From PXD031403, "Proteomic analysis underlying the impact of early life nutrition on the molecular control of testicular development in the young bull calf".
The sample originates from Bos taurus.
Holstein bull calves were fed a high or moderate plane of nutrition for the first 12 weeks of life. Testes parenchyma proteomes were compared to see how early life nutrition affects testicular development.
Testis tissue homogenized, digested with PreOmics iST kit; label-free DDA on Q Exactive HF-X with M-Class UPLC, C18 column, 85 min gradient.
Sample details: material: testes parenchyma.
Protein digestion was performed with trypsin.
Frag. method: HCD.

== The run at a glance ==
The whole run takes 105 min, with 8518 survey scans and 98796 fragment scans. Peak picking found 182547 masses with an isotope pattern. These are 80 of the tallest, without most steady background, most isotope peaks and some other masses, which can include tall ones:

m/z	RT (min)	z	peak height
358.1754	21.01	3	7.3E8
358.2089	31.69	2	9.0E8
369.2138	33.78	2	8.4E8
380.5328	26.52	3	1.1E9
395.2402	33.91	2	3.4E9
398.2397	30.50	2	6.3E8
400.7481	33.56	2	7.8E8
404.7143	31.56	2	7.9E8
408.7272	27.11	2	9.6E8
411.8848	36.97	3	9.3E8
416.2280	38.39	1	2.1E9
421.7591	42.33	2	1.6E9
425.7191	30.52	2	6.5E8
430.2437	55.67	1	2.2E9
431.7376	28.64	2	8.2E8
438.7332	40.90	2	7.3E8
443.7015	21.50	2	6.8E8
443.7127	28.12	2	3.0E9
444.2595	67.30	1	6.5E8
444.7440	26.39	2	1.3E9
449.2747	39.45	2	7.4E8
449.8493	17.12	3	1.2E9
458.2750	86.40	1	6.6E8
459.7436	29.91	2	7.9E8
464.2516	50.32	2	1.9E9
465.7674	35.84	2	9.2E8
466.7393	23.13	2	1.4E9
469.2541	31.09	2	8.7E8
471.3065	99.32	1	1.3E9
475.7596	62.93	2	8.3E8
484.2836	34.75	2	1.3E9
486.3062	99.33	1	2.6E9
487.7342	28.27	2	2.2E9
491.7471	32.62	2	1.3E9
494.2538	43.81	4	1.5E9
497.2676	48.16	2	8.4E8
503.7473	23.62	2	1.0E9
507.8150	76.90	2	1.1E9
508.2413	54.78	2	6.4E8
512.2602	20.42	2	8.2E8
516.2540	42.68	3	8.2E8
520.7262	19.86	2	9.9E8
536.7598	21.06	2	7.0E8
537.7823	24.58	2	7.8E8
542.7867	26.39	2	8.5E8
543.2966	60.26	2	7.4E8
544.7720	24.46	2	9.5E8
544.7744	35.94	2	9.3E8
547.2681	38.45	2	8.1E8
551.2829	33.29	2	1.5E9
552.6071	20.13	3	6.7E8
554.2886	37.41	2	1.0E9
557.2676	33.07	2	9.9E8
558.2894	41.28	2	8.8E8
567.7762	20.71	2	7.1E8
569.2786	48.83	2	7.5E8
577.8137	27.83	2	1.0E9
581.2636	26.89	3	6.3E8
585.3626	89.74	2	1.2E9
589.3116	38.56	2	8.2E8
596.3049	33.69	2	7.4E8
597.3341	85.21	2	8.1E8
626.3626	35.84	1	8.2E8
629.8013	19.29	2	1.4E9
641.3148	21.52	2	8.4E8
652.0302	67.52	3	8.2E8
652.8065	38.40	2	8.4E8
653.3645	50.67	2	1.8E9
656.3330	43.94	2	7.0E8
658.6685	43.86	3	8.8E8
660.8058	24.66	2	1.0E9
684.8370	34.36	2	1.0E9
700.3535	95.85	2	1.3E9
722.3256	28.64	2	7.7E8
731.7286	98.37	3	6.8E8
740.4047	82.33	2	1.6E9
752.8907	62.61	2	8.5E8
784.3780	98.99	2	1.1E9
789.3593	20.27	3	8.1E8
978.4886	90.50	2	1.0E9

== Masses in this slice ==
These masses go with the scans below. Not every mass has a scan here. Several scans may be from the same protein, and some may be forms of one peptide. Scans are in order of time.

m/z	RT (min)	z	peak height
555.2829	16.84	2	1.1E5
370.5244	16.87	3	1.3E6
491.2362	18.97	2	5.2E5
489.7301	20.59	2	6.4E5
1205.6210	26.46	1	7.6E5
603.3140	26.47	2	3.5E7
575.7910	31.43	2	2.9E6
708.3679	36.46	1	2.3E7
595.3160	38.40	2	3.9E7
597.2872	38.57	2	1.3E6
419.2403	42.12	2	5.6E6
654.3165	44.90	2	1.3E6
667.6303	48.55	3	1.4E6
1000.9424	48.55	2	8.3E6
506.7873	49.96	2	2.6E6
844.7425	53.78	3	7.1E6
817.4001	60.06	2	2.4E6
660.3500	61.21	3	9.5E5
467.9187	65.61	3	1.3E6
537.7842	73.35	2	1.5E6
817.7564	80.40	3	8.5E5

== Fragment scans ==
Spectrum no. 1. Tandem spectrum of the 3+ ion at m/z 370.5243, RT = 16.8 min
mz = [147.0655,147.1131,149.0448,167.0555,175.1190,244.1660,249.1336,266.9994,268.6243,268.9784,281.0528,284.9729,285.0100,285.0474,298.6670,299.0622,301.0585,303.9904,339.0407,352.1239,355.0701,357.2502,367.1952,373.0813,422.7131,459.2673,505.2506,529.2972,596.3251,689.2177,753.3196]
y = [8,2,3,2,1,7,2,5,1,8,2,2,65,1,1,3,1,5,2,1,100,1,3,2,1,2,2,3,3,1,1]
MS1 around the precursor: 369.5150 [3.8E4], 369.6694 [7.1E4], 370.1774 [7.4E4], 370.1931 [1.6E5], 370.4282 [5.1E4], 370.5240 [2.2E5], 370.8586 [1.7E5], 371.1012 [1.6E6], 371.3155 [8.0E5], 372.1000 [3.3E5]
Peak labels: 244.17 is y2, 529.30 is y5, 147.11 is y1, 249.13 is b2-NH3, 753.32 is b7, 357.25 is y3
Proposed peptides:
1) KHEGEGDLPK, probability 90%

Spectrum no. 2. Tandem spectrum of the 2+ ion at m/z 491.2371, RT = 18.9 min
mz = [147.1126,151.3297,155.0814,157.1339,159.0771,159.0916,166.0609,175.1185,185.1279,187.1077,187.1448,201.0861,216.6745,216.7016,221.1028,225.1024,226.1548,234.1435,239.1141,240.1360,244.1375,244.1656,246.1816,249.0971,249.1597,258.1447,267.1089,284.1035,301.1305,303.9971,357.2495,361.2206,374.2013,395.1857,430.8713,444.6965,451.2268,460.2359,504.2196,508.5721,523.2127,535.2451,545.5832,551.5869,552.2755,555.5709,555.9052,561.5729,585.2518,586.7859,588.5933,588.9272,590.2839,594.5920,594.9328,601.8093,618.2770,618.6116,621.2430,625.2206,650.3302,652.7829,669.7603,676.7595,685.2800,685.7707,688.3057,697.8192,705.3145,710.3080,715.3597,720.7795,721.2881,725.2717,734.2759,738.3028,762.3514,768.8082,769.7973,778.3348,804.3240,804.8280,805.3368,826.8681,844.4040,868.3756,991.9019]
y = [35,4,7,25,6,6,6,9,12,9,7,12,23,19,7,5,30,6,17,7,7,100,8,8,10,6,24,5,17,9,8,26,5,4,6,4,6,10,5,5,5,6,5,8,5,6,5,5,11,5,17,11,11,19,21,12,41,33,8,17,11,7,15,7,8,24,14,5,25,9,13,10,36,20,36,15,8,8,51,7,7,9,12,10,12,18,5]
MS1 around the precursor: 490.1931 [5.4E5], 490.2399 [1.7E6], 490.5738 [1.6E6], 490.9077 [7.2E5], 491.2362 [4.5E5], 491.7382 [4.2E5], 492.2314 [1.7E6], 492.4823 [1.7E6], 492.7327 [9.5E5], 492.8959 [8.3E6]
Compared with scan 1, this peptide measures about 128.09 Da lighter. The peaks in common include that scan's y1, y2 and y3. Shifted by that mass: scan 1's b7 to 625.22 (b6 here).
Peak labels: 244.17 is y2, 147.11 is y1, 226.15 is y2-H2O, 267.11 is b2, 625.22 is b6, 239.11 is a2, 738.30 is b7, 715.36 is y7, 844.40 is y8, 710.31 is a7, 249.10 is b2-H2O, 357.25 is y3
Proposed peptides:
1) HEGEGDLPK, probability 99%

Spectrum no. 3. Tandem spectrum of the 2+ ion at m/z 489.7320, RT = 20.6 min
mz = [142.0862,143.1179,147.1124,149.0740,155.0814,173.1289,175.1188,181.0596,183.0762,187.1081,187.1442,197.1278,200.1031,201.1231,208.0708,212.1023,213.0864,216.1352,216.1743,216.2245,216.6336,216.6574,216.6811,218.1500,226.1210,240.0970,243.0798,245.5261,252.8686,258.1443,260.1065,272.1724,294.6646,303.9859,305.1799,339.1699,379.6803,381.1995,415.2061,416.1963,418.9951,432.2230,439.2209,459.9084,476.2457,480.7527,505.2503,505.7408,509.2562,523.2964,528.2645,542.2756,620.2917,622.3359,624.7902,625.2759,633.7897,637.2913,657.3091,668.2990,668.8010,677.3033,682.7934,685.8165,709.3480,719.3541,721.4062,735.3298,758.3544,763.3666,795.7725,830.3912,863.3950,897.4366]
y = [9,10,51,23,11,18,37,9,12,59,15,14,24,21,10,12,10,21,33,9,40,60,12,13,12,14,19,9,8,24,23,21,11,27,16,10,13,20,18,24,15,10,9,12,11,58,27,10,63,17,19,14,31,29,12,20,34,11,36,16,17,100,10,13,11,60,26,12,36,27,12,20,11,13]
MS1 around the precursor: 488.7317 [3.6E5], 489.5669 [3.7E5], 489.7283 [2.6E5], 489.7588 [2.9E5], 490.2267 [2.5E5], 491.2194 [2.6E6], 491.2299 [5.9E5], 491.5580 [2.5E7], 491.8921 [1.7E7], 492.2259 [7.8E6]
Peak labels: 719.35 is y7, 147.11 is y1, 620.29 is y6, 260.11 is b2, 201.12 is y2-NH3, 830.39 is y8-NH3, 243.08 is b2-NH3, 415.21 is y8-H2O^2, 305.18 is y3, 218.15 is y2
Proposed peptides:
1) MQVDEASAK, probability 95%

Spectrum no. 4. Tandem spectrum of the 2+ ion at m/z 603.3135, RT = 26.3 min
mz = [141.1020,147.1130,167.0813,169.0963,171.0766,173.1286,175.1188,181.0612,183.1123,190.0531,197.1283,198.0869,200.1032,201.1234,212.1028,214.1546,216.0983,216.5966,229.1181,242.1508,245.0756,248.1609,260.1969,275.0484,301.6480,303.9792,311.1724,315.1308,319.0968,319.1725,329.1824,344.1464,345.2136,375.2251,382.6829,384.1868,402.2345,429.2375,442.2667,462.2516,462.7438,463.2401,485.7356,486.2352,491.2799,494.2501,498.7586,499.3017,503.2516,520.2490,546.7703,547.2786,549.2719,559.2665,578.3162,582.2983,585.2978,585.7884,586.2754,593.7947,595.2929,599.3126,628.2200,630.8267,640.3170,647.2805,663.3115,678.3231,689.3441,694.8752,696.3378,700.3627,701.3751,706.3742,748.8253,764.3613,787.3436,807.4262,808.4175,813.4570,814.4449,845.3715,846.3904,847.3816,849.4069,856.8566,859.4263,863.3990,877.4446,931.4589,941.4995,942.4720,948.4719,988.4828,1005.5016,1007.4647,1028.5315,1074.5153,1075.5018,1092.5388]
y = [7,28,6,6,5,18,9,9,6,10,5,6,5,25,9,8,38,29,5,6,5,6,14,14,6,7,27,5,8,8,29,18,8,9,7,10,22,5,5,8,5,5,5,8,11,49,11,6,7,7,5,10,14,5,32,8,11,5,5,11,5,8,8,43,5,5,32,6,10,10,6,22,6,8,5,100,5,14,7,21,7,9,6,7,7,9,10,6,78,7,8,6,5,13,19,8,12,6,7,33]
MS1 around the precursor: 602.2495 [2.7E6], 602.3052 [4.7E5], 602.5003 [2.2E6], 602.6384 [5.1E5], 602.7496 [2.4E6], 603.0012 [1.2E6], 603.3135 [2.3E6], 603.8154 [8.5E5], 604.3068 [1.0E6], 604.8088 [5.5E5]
Peak labels: 764.36 is y7, 877.44 is y8, 494.25 is y9-H2O^2, 216.10 is int. SQ, 1092.54 is y10, 663.31 is y6, 329.18 is b3, 147.11 is y1, 311.17 is b3-H2O, 201.12 is b2, 700.36 is y7-CH4SO, 402.23 is y4, 1005.50 is y9, 173.13 is a2, 549.27 is y5, 988.48 is y9-NH3, 1028.53 is y10-CH4SO, 214.15 is int. QL-CO, 941.50 is y9-CH4SO, 599.31 is y6-CH4SO, 345.21 is y3, 382.68 is y7^2, 503.25 is y9^2, 1075.50 is y10-NH3, 183.11 is b2-H2O, 248.16 is y2, 198.09 is int. SQ-H2O, 242.15 is int. QL, 442.27 is b4, 546.77 is y10^2
Proposed peptides:
1) ISQLTNM(ox)GPTK, probability 99%

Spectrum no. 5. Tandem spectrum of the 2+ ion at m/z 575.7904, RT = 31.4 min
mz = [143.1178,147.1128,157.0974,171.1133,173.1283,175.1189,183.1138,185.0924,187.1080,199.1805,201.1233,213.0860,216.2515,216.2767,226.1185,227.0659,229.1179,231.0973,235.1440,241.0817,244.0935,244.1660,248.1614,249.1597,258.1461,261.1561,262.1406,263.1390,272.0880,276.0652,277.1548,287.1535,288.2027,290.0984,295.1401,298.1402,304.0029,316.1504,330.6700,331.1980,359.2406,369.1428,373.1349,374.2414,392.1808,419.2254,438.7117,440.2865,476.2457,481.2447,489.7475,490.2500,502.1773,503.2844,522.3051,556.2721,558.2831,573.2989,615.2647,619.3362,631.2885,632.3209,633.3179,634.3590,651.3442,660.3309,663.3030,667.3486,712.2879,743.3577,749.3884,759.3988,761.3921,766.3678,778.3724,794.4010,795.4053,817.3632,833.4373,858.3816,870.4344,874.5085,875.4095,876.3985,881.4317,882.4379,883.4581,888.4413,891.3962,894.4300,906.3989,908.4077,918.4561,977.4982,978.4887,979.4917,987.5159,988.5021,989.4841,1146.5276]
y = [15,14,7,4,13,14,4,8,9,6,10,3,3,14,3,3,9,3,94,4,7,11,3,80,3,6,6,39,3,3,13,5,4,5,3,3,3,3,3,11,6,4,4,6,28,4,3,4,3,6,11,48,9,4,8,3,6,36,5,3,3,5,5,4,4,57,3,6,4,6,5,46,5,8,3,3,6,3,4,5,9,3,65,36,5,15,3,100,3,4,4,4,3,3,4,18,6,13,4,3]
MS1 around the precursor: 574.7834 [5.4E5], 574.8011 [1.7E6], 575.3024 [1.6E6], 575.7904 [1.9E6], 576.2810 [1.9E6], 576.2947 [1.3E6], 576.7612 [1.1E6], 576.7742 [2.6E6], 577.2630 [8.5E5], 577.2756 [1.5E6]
Peak labels: 888.44 is y8, 235.14 is a2, 660.33 is y6, 759.40 is y7, 263.14 is b2, 573.30 is y5, 392.18 is b3, 175.12 is y1, 870.43 is y8-H2O, 987.52 is y9, 287.15 is y5^2, 316.15 is int. EVS, 298.14 is int. EVS-H2O, 556.27 is y5-NH3, 330.67 is y6^2, 476.25 is y4
Proposed peptides:
1) YVEVSPATER, probability 99%
Probably mixed in: YIDQEELNK, 2+, precursor 576.28. Ions: 147.11 is y1, 261.16 is y2, 277.15 is b2, 374.24 is y3, 503.28 is y4, 632.32 is y5, 875.41 is y7

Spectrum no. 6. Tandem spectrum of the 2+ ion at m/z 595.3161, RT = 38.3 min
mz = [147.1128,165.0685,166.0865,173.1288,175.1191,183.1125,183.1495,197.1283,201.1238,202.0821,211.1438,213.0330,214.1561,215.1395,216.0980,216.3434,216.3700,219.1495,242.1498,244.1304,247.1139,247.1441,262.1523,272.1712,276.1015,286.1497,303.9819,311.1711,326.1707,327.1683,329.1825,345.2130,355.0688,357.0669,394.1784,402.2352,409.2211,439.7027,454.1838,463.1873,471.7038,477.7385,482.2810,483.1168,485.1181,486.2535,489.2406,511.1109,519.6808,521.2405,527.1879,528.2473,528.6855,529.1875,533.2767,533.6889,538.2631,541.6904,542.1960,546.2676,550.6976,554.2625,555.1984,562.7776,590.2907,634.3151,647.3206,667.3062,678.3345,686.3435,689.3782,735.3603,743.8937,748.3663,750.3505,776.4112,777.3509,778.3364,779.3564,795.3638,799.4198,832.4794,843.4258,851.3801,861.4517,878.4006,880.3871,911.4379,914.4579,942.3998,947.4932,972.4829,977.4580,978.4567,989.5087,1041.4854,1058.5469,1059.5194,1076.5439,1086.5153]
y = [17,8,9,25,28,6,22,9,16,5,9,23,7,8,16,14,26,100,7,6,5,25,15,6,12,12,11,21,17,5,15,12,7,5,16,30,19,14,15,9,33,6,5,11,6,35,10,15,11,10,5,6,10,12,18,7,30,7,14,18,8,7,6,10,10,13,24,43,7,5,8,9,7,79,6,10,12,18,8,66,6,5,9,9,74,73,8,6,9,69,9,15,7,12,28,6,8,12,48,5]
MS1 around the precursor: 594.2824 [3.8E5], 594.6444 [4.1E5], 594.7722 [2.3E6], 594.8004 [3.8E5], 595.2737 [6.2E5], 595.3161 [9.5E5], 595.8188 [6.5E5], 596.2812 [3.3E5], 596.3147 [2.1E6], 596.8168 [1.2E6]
Against scan 4, this peptide measures about 15.99 Da lighter. The peaks in common include scan 4's b2, b3, y1, y3 and y4. Moved by the same mass: that scan's y5 to 533.28, y6 to 647.32, y7 to 748.37, y8 to 861.45, y9 to 989.51.
Peak labels: 748.37 is y7, 861.45 is y8, 1076.54 is y10, 486.25 is y9-H2O^2, 402.24 is y4, 989.51 is y9, 173.13 is a2, 647.32 is y6, 311.17 is b3-H2O, 533.28 is y5, 147.11 is y1, 201.12 is b2, 972.48 is y9-NH3, 329.18 is b3, 345.21 is y3, 1059.52 is y10-NH3, 183.11 is b2-H2O
Proposed peptides:
1) ISQLTNMGPTK, probability 99%
Probably mixed in: FVM(ox)QEEFSR, 2+, precursor 594.77. Ions: 175.12 is y1, 247.14 is b2, 262.15 is y2, 394.18 is b3, 409.22 is y3, 538.26 is y4, 667.31 is y5, 795.36 is y6, 942.40 is y7

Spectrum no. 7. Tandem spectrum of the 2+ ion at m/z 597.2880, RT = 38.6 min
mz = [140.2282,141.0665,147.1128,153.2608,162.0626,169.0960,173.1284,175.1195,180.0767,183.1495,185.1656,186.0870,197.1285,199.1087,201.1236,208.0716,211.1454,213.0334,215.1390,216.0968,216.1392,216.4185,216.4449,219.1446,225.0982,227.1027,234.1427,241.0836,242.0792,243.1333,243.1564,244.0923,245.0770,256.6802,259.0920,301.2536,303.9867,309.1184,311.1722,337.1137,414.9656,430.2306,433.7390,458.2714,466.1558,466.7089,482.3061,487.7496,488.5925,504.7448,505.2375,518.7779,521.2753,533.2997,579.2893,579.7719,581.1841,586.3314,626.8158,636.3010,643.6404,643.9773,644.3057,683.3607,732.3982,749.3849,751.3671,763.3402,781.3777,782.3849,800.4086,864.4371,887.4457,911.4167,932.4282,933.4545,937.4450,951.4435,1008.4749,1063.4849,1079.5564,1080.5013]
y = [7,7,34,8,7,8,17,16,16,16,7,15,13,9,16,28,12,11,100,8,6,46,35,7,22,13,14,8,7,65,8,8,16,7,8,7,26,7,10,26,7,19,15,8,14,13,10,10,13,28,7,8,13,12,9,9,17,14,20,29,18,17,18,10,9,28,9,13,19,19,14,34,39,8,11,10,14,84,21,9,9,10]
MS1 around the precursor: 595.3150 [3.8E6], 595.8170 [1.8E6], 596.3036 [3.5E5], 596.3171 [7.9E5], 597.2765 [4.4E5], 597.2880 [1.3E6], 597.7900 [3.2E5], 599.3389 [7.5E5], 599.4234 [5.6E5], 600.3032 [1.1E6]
Peak labels: 215.14 is a2, 951.44 is y8, 243.13 is b2, 887.45 is y8-CH4SO, 147.11 is y1, 636.30 is y5, 749.38 is y6, 800.41 is y7-CH4SO, 521.28 is y4
Proposed peptides:
1) LESDIDNM(ox)LK, probability 99%

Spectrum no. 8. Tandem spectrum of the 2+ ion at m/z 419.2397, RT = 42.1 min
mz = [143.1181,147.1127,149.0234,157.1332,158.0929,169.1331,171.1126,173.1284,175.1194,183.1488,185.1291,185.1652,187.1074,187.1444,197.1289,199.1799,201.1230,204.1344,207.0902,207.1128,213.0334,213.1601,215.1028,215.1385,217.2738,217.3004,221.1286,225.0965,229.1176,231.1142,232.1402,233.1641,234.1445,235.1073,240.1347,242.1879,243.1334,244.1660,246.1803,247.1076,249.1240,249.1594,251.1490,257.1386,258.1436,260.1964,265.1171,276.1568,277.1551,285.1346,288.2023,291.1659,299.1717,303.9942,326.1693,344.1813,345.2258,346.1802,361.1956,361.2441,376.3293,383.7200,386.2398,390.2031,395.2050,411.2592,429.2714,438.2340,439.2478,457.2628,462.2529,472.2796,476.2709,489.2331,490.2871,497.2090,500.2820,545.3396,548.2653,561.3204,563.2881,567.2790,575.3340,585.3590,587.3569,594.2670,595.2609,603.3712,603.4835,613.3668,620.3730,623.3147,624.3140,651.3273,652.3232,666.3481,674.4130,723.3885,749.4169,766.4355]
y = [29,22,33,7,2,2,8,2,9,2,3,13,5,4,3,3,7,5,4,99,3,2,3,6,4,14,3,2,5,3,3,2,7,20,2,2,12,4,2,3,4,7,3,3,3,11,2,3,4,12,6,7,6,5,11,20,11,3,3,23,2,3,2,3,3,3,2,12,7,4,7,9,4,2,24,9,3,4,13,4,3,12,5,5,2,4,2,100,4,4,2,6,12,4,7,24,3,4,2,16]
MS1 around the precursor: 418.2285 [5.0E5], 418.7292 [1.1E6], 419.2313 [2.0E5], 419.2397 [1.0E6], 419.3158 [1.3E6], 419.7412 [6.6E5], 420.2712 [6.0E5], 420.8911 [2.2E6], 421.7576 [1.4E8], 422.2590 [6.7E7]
Peak labels: 603.37 is y5, 207.11 is a2, 490.29 is y4, 361.24 is y3, 147.11 is y1, 235.11 is b2, 344.18 is int. LET, 766.44 is y6, 260.20 is y2, 326.17 is int. LET-H2O, 472.28 is y4-H2O, 585.36 is y5-H2O, 457.26 is int. LETL, 383.72 is y6^2, 242.19 is y2-H2O
Proposed peptides:
1) AYLETLK, probability 99%

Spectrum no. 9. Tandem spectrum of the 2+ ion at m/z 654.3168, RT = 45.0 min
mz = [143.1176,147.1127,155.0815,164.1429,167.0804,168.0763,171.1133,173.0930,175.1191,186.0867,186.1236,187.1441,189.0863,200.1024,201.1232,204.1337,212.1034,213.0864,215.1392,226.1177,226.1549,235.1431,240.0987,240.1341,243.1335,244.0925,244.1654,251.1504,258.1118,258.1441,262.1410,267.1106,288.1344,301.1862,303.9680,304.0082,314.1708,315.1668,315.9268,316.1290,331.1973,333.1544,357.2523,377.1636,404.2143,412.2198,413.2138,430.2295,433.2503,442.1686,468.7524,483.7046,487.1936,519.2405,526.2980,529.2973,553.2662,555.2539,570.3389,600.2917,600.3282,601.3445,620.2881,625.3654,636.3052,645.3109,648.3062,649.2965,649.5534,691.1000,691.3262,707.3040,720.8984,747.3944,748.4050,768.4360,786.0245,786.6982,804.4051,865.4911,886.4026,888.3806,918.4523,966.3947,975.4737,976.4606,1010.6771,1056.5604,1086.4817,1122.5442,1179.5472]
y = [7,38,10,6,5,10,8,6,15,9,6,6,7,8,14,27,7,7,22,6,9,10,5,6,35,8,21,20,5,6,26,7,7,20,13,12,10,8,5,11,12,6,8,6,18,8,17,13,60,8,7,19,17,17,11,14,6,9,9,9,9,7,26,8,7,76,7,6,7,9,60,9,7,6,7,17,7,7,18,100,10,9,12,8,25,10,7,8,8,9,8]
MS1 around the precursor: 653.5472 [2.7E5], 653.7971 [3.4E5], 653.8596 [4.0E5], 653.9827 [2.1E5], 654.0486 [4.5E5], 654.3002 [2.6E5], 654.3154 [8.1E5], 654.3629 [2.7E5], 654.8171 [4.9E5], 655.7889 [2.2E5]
Peak labels: 645.31 is prec-H2O^2, 691.33 is y7, 147.11 is y1, 204.13 is y2, 620.29 is y6, 975.47 is y10, 804.41 is y8, 404.21 is y4, 487.19 is b5-NH3, 519.24 is y5, 918.45 is y9, 316.13 is b3-NH3, 168.08 is b2-H2O, 886.40 is b9-H2O, 186.09 is b2, 1122.54 is y11, 1086.48 is b11-H2O, 315.17 is y3-H2O, 333.15 is b3, 553.27 is y11-NH3^2, 186.12 is y2-H2O
Proposed peptides:
1) QGFGNIATN(deam)AEGK, probability 99%

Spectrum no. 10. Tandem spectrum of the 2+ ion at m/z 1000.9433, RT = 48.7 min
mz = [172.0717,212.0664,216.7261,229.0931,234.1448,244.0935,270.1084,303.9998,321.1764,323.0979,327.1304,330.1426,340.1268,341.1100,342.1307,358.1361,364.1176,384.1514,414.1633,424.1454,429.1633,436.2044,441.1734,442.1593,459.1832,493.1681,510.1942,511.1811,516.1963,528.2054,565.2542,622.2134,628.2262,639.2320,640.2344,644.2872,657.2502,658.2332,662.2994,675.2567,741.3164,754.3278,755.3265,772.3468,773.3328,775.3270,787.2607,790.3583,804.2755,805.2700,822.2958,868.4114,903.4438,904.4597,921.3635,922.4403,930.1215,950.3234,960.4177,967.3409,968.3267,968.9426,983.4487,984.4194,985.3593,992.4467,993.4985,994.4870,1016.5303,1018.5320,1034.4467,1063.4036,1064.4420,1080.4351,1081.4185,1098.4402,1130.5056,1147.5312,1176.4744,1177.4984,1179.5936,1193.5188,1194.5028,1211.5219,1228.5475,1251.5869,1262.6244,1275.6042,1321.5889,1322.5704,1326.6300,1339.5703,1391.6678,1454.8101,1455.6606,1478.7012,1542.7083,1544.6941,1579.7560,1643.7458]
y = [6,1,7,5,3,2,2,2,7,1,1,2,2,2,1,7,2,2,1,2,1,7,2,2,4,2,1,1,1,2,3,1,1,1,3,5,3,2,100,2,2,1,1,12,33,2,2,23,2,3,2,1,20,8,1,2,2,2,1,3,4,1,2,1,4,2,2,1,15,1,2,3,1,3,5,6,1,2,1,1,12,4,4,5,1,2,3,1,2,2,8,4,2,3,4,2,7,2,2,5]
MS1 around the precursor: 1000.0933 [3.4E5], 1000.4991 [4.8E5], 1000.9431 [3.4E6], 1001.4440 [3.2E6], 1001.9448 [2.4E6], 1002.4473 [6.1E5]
Peak labels: 662.30 is y6, 773.33 is y7-NH3, 790.36 is y7, 903.44 is y8, 1016.53 is y9, 772.35 is y7-H2O, 1179.59 is y10, 1326.63 is y11, 436.20 is y4, 358.14 is b4, 1542.71 is y13, 321.18 is y3, 1098.44 is b10, 172.07 is b2, 1643.75 is y14, 644.29 is y6-H2O, 1081.42 is b10-NH3, 229.09 is b3, 1211.52 is b11, 1455.66 is y12, 1194.50 is b11-NH3, 1339.57 is b12, 985.36 is b9, 459.18 is b5, 968.33 is b9-NH3, 1193.52 is b11-H2O, 1262.62 is y11-CH4SO, 805.27 is b8-NH3, 1080.44 is b10-H2O, 967.34 is b9-H2O, 234.14 is y2, 657.25 is b7-H2O, 1478.70 is y13-CH4SO, 1579.76 is y14-CH4SO, 341.11 is b4-NH3, 442.16 is b5-NH3, 1391.67 is y12-CH4SO, 822.30 is b8, 441.17 is b5-H2O, 330.14 is a4, 675.26 is b7, 528.21 is b6-H2O, 1322.57 is b12-NH3, 804.28 is b8-H2O, 658.23 is b7-NH3, 1034.45 is b10-CH4SO, 340.13 is b4-H2O, 364.12 is int. SEM(ox), 1321.59 is b12-H2O, 1147.53 is b11-CH4SO, 244.09 is int. GGE, 429.16 is int. PEDS, 921.36 is b9-CH4SO, 516.20 is int. PEDSS, 342.13 is int. PED, 212.07 is b3-NH3, 968.94 is prec-CH4SO^2
Proposed peptides:
1) NGGETSEM(ox)YLIQPEDSSK, probability 99%

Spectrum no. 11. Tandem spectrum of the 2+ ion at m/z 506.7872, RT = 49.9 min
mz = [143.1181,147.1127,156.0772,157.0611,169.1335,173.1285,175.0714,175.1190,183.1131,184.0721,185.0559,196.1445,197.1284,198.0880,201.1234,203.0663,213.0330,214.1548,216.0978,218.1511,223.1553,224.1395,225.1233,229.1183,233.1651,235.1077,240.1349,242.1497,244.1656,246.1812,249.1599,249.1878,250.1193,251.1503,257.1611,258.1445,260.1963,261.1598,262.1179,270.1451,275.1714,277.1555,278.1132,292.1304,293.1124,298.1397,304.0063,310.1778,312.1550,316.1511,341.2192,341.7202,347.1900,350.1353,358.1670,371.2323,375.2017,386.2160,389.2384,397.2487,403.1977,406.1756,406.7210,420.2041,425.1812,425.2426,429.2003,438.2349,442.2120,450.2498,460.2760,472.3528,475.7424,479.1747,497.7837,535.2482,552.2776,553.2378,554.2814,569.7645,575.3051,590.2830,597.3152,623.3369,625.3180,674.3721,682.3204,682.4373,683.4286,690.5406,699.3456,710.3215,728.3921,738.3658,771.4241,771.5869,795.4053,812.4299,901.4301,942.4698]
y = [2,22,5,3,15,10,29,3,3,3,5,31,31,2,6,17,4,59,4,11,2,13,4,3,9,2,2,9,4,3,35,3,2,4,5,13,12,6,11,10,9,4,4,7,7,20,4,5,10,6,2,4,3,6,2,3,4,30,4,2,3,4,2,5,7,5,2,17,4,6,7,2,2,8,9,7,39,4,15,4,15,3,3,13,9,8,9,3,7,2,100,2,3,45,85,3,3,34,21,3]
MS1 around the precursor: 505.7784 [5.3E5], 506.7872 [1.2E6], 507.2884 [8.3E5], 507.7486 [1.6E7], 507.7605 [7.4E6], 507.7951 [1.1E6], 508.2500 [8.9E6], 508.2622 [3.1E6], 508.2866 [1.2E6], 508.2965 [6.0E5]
Peak labels: 771.42 is y7, 214.15 is a2, 386.22 is y7^2, 147.11 is y1, 575.31 is y5, 554.28 is int. PVDLE, 224.14 is b2-H2O, 218.15 is y2, 312.16 is int. PVD, 242.15 is b2, 625.32 is int. PVDLEA, 497.78 is prec-H2O^2, 674.37 is y6, 460.28 is y4, 201.12 is y2-NH3, 425.24 is int. IPVD, 225.12 is b2-NH3, 347.19 is y3, 429.20 is int. DLEA
Proposed peptides:
1) QIPVDLEAK, probability 99%
Probably mixed in: LYDAYELK, 2+, precursor 507.76. Ions: 260.20 is y2, 277.16 is b2, 389.24 is y3, 623.34 is y5, 738.37 is y6, 901.43 is y7

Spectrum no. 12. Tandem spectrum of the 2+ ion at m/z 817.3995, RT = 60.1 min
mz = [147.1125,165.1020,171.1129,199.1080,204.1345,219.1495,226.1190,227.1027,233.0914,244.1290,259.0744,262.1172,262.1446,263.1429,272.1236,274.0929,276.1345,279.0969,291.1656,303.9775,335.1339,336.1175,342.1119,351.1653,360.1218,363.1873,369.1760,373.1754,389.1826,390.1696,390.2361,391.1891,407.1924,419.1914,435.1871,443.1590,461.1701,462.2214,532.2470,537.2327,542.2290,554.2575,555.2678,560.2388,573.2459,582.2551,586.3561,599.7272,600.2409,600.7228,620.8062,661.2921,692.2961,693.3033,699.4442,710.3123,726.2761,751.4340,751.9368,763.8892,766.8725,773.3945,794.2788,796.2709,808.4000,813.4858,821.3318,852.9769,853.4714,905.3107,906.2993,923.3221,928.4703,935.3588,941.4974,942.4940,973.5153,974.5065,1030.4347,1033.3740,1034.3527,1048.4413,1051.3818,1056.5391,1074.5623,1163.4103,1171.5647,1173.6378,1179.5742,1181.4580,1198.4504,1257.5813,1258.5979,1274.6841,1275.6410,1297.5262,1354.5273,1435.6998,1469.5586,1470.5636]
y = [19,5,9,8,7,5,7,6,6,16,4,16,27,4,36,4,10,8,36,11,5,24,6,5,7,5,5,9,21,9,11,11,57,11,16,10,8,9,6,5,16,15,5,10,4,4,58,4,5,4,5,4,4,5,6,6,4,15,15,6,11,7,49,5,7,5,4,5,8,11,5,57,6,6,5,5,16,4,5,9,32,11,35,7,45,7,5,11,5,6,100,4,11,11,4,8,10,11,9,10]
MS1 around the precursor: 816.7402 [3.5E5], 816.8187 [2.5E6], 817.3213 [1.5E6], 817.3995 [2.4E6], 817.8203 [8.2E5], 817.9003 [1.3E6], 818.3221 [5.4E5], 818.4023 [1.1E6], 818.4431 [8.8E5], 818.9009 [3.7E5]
Peak labels: no assignments
Proposed peptides: no confident match

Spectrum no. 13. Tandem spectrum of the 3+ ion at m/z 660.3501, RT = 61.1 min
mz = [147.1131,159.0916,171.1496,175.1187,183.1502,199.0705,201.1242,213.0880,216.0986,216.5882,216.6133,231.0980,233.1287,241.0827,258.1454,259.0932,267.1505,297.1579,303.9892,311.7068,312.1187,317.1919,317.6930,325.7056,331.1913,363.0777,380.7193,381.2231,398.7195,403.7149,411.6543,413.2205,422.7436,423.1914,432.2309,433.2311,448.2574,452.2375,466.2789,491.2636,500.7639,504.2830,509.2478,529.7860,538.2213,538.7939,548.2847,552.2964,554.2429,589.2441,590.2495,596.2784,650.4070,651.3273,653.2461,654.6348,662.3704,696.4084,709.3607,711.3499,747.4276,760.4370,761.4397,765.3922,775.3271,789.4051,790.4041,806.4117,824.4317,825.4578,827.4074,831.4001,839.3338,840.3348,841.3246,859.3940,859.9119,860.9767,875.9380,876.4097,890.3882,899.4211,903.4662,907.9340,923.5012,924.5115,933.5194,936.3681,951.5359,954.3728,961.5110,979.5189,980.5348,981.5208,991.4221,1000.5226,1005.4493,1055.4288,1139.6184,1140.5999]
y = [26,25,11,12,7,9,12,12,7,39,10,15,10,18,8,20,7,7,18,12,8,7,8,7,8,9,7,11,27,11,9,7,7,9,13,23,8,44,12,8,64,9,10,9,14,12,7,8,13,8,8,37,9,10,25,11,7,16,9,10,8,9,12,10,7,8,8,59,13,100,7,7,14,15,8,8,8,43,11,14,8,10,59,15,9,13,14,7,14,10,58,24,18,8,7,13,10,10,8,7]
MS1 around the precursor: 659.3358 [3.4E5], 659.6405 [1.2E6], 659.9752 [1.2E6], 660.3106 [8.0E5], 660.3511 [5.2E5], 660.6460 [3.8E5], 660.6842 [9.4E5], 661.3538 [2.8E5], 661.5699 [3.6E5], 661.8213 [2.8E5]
Peak labels: 825.46 is y16^2, 500.76 is y10^2, 903.47 is y9, 806.41 is y8, 961.51 is b9-H2O, 452.24 is y9^2, 860.98 is y17^2, 596.28 is y6, 979.52 is b9, 259.09 is b2, 241.08 is b2-H2O, 231.10 is a2, 1000.52 is y10, 175.12 is y1, 201.12 is int. SL, 538.79 is b10^2, 403.71 is y8^2, 765.39 is b7-H2O, 509.25 is y5, 709.36 is y7, 529.79 is b10-H2O^2, 312.12 is b3-H2O, 258.15 is int. ISG
Proposed peptides:
1) EEAPSLRPVPPPISGGGYR, probability 99%

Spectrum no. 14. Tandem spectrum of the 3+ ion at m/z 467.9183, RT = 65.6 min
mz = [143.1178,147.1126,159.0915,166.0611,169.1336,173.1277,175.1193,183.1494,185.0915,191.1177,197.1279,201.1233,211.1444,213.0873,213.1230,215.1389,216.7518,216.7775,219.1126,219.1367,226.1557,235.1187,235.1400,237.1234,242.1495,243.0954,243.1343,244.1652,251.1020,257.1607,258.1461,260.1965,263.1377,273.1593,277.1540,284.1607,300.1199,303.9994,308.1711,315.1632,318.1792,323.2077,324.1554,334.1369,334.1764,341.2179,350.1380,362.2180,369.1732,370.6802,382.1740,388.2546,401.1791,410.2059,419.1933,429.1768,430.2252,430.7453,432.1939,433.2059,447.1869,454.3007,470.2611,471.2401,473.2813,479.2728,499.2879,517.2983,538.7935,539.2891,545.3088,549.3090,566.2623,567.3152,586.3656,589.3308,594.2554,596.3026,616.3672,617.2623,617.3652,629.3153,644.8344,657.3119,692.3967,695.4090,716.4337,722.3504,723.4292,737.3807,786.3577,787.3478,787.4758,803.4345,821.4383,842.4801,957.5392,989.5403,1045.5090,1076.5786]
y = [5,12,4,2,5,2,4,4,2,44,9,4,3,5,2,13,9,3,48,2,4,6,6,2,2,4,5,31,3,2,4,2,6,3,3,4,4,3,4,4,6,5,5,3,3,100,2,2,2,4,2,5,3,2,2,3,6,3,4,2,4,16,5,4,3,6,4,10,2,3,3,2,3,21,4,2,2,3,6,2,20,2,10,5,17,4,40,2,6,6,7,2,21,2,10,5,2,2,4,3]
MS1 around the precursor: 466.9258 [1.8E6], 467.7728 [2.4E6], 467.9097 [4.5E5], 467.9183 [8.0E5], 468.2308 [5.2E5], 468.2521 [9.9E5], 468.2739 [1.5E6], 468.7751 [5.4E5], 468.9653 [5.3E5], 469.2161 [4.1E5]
Peak labels: 244.17 is y2, 567.32 is y5, 147.11 is y1, 644.83 is y11^2, 430.23 is y11^3, 470.26 is y4, 842.48 is y7, 284.16 is y5^2, 226.16 is y2-H2O, 695.41 is y6, 183.15 is a2, 211.14 is b2, 596.30 is y10^2, 1076.58 is y9, 989.54 is y8, 538.79 is y9^2, 549.31 is y5-H2O
Proposed peptides:
1) LPDSFFKPPEPK, probability 90%
2) LPDSFFKPEPPK, probability 10%
Two adjacent residues could be the other way round.
Probably mixed in: FAVYLPPK, 2+, precursor 467.77. Ions: 219.11 is b2, 318.18 is b3, 341.22 is y3, 454.30 is y4, 617.37 is y5, 716.43 is y6, 787.48 is y7

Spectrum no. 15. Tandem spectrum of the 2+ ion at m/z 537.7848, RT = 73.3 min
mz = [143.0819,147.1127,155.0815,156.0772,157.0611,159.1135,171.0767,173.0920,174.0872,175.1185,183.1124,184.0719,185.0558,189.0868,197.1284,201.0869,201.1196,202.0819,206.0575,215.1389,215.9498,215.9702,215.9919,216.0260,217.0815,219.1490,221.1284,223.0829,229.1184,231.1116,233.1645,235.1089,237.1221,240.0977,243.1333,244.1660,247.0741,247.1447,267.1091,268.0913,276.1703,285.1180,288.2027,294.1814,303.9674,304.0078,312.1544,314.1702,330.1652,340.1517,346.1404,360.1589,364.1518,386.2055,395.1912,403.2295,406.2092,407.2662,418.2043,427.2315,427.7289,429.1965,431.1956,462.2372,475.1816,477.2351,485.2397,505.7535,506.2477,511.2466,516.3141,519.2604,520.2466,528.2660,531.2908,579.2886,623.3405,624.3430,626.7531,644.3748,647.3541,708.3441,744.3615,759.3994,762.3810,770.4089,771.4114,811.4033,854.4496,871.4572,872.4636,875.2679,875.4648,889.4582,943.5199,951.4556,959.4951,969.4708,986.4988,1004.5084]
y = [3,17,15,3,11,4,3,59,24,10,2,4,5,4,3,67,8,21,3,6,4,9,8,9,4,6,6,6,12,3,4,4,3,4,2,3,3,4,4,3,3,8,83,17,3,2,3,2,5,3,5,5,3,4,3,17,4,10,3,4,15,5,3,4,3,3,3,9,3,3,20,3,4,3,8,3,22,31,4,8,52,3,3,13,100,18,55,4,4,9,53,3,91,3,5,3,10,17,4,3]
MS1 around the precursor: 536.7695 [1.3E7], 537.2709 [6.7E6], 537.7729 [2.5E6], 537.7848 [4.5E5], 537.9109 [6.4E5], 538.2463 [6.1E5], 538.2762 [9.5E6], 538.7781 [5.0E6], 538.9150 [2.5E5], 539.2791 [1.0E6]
Peak labels: 771.41 is b7, 759.40 is y6, 175.12 is y1, 644.37 is y5, 531.29 is y4, 943.52 is y8, 418.20 is y3, 431.20 is b4
Proposed peptides:
1) MALDILNER, probability 90%
Probably mixed in: NSTFSELFK, 2+, precursor 536.77. Ions: 147.11 is y1, 202.08 is b2, 294.18 is y2, 407.27 is y3, 623.34 is y5, 770.41 is y6, 871.46 is y7

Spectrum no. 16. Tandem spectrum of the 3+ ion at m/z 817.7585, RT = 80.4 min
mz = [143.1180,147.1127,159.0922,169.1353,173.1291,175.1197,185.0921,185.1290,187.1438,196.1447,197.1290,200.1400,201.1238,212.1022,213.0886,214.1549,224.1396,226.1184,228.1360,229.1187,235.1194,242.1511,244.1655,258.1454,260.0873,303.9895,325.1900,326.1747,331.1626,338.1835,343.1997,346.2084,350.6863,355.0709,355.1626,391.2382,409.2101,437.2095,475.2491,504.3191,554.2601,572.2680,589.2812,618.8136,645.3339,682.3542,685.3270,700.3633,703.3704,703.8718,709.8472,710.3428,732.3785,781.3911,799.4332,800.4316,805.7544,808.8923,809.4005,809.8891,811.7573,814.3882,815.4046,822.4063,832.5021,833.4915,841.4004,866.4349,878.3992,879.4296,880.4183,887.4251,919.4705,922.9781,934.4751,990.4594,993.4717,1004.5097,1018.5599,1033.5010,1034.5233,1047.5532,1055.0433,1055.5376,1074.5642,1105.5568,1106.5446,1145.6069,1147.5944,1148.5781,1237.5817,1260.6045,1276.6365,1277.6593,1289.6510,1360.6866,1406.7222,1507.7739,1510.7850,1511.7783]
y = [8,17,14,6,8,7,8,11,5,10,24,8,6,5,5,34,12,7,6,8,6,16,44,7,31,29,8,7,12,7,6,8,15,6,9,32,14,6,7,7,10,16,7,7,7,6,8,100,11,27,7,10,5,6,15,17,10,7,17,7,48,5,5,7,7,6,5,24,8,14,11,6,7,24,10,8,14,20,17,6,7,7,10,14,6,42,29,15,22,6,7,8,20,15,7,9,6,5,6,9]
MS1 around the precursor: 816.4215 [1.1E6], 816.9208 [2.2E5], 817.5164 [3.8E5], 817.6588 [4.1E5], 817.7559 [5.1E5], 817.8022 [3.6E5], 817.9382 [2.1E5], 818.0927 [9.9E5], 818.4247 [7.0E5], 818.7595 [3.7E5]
Peak labels: 700.36 is y6, 811.76 is prec-H2O^3, 1105.56 is y19^2, 214.15 is a2, 866.43 is y15^2, 922.98 is y16^2, 1004.51 is y17^2, 147.11 is y1, 242.15 is b2, 350.69 is y6^2, 799.43 is y7, 1145.61 is y10, 1055.54 is y18^2 isotope, 224.14 is b2-H2O, 703.37 is b6-NH3, 554.26 is int. PQEAQ, 1055.04 is y18^2, 1360.69 is b12-NH3, 355.16 is int. PQE, 346.21 is y3, 325.19 is b3-H2O, 1260.60 is y11, 1289.65 is b11-NH3, 258.15 is y2-NH3, 645.33 is b11-NH3^2, 326.17 is b3-NH3, 475.25 is y4, 682.35 is y6-H2O, 1074.56 is y9, 343.20 is b3
Proposed peptides:
1) QLTTYLTDRVDAFQVPQEAQK, probability 99%
Probably mixed in: SGDVEEDASQLIFPK, 2+, precursor 817.90. Ions: 244.17 is y2, 260.09 is b3, 504.32 is y4, 1018.56 is y9, 1147.59 is y10, 1276.64 is y11

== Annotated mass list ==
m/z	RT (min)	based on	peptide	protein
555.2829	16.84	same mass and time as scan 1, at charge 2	KHEGEGDLPK	PWWP3B
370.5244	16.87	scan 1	KHEGEGDLPK	PWWP3B
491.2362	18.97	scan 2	HEGEGDLPK	PWWP3B
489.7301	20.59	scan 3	MQVDEASAK	HIRIP3
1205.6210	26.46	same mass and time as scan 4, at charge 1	ISQLTNM(ox)GPTK	FGB
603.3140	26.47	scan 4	ISQLTNM(ox)GPTK	FGB
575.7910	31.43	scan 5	YVEVSPATER	RBM12
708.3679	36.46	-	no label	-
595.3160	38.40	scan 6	ISQLTNMGPTK	FGB
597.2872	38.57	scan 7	LESDIDNM(ox)LK	UTRN
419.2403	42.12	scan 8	AYLETLK	UTRN
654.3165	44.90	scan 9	QGFGNIATN(deam)AEGK	FGB
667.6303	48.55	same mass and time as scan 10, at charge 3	NGGETSEM(ox)YLIQPEDSSK	a variant or close relative of FGB
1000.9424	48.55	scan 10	NGGETSEM(ox)YLIQPEDSSK	a variant or close relative of FGB
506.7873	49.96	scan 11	QIPVDLEAK	UTRN
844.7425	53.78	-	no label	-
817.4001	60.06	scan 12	no label	-
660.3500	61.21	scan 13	EEAPSLRPVPPPISGGGYR	FGB
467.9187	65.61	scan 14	LPDSFFKPPEPK	YAP1
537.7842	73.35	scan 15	MALDILNER	PWWP3B
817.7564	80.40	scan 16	QLTTYLTDRVDAFQVPQEAQK	UTRN

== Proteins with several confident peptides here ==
- Scans 1, 2 and 15: 3 peptides of PWWP domain containing 3B (PWWP3B, E1BJ16). These scans cover residues 92-100 and 136-145 of its 694 residues.
- Scans 4, 6, 9, 10 and 13: 4 peptides of Fibrinogen beta chain (FGB, P02676) or of its close relatives.
- Scans 7, 8, 11 and 16: 4 peptides of Utrophin (UTRN, A0AAA9TJR2). These scans cover residues 686-694, 916-922, 1364-1384 and 1784-1793 of its 3439 residues.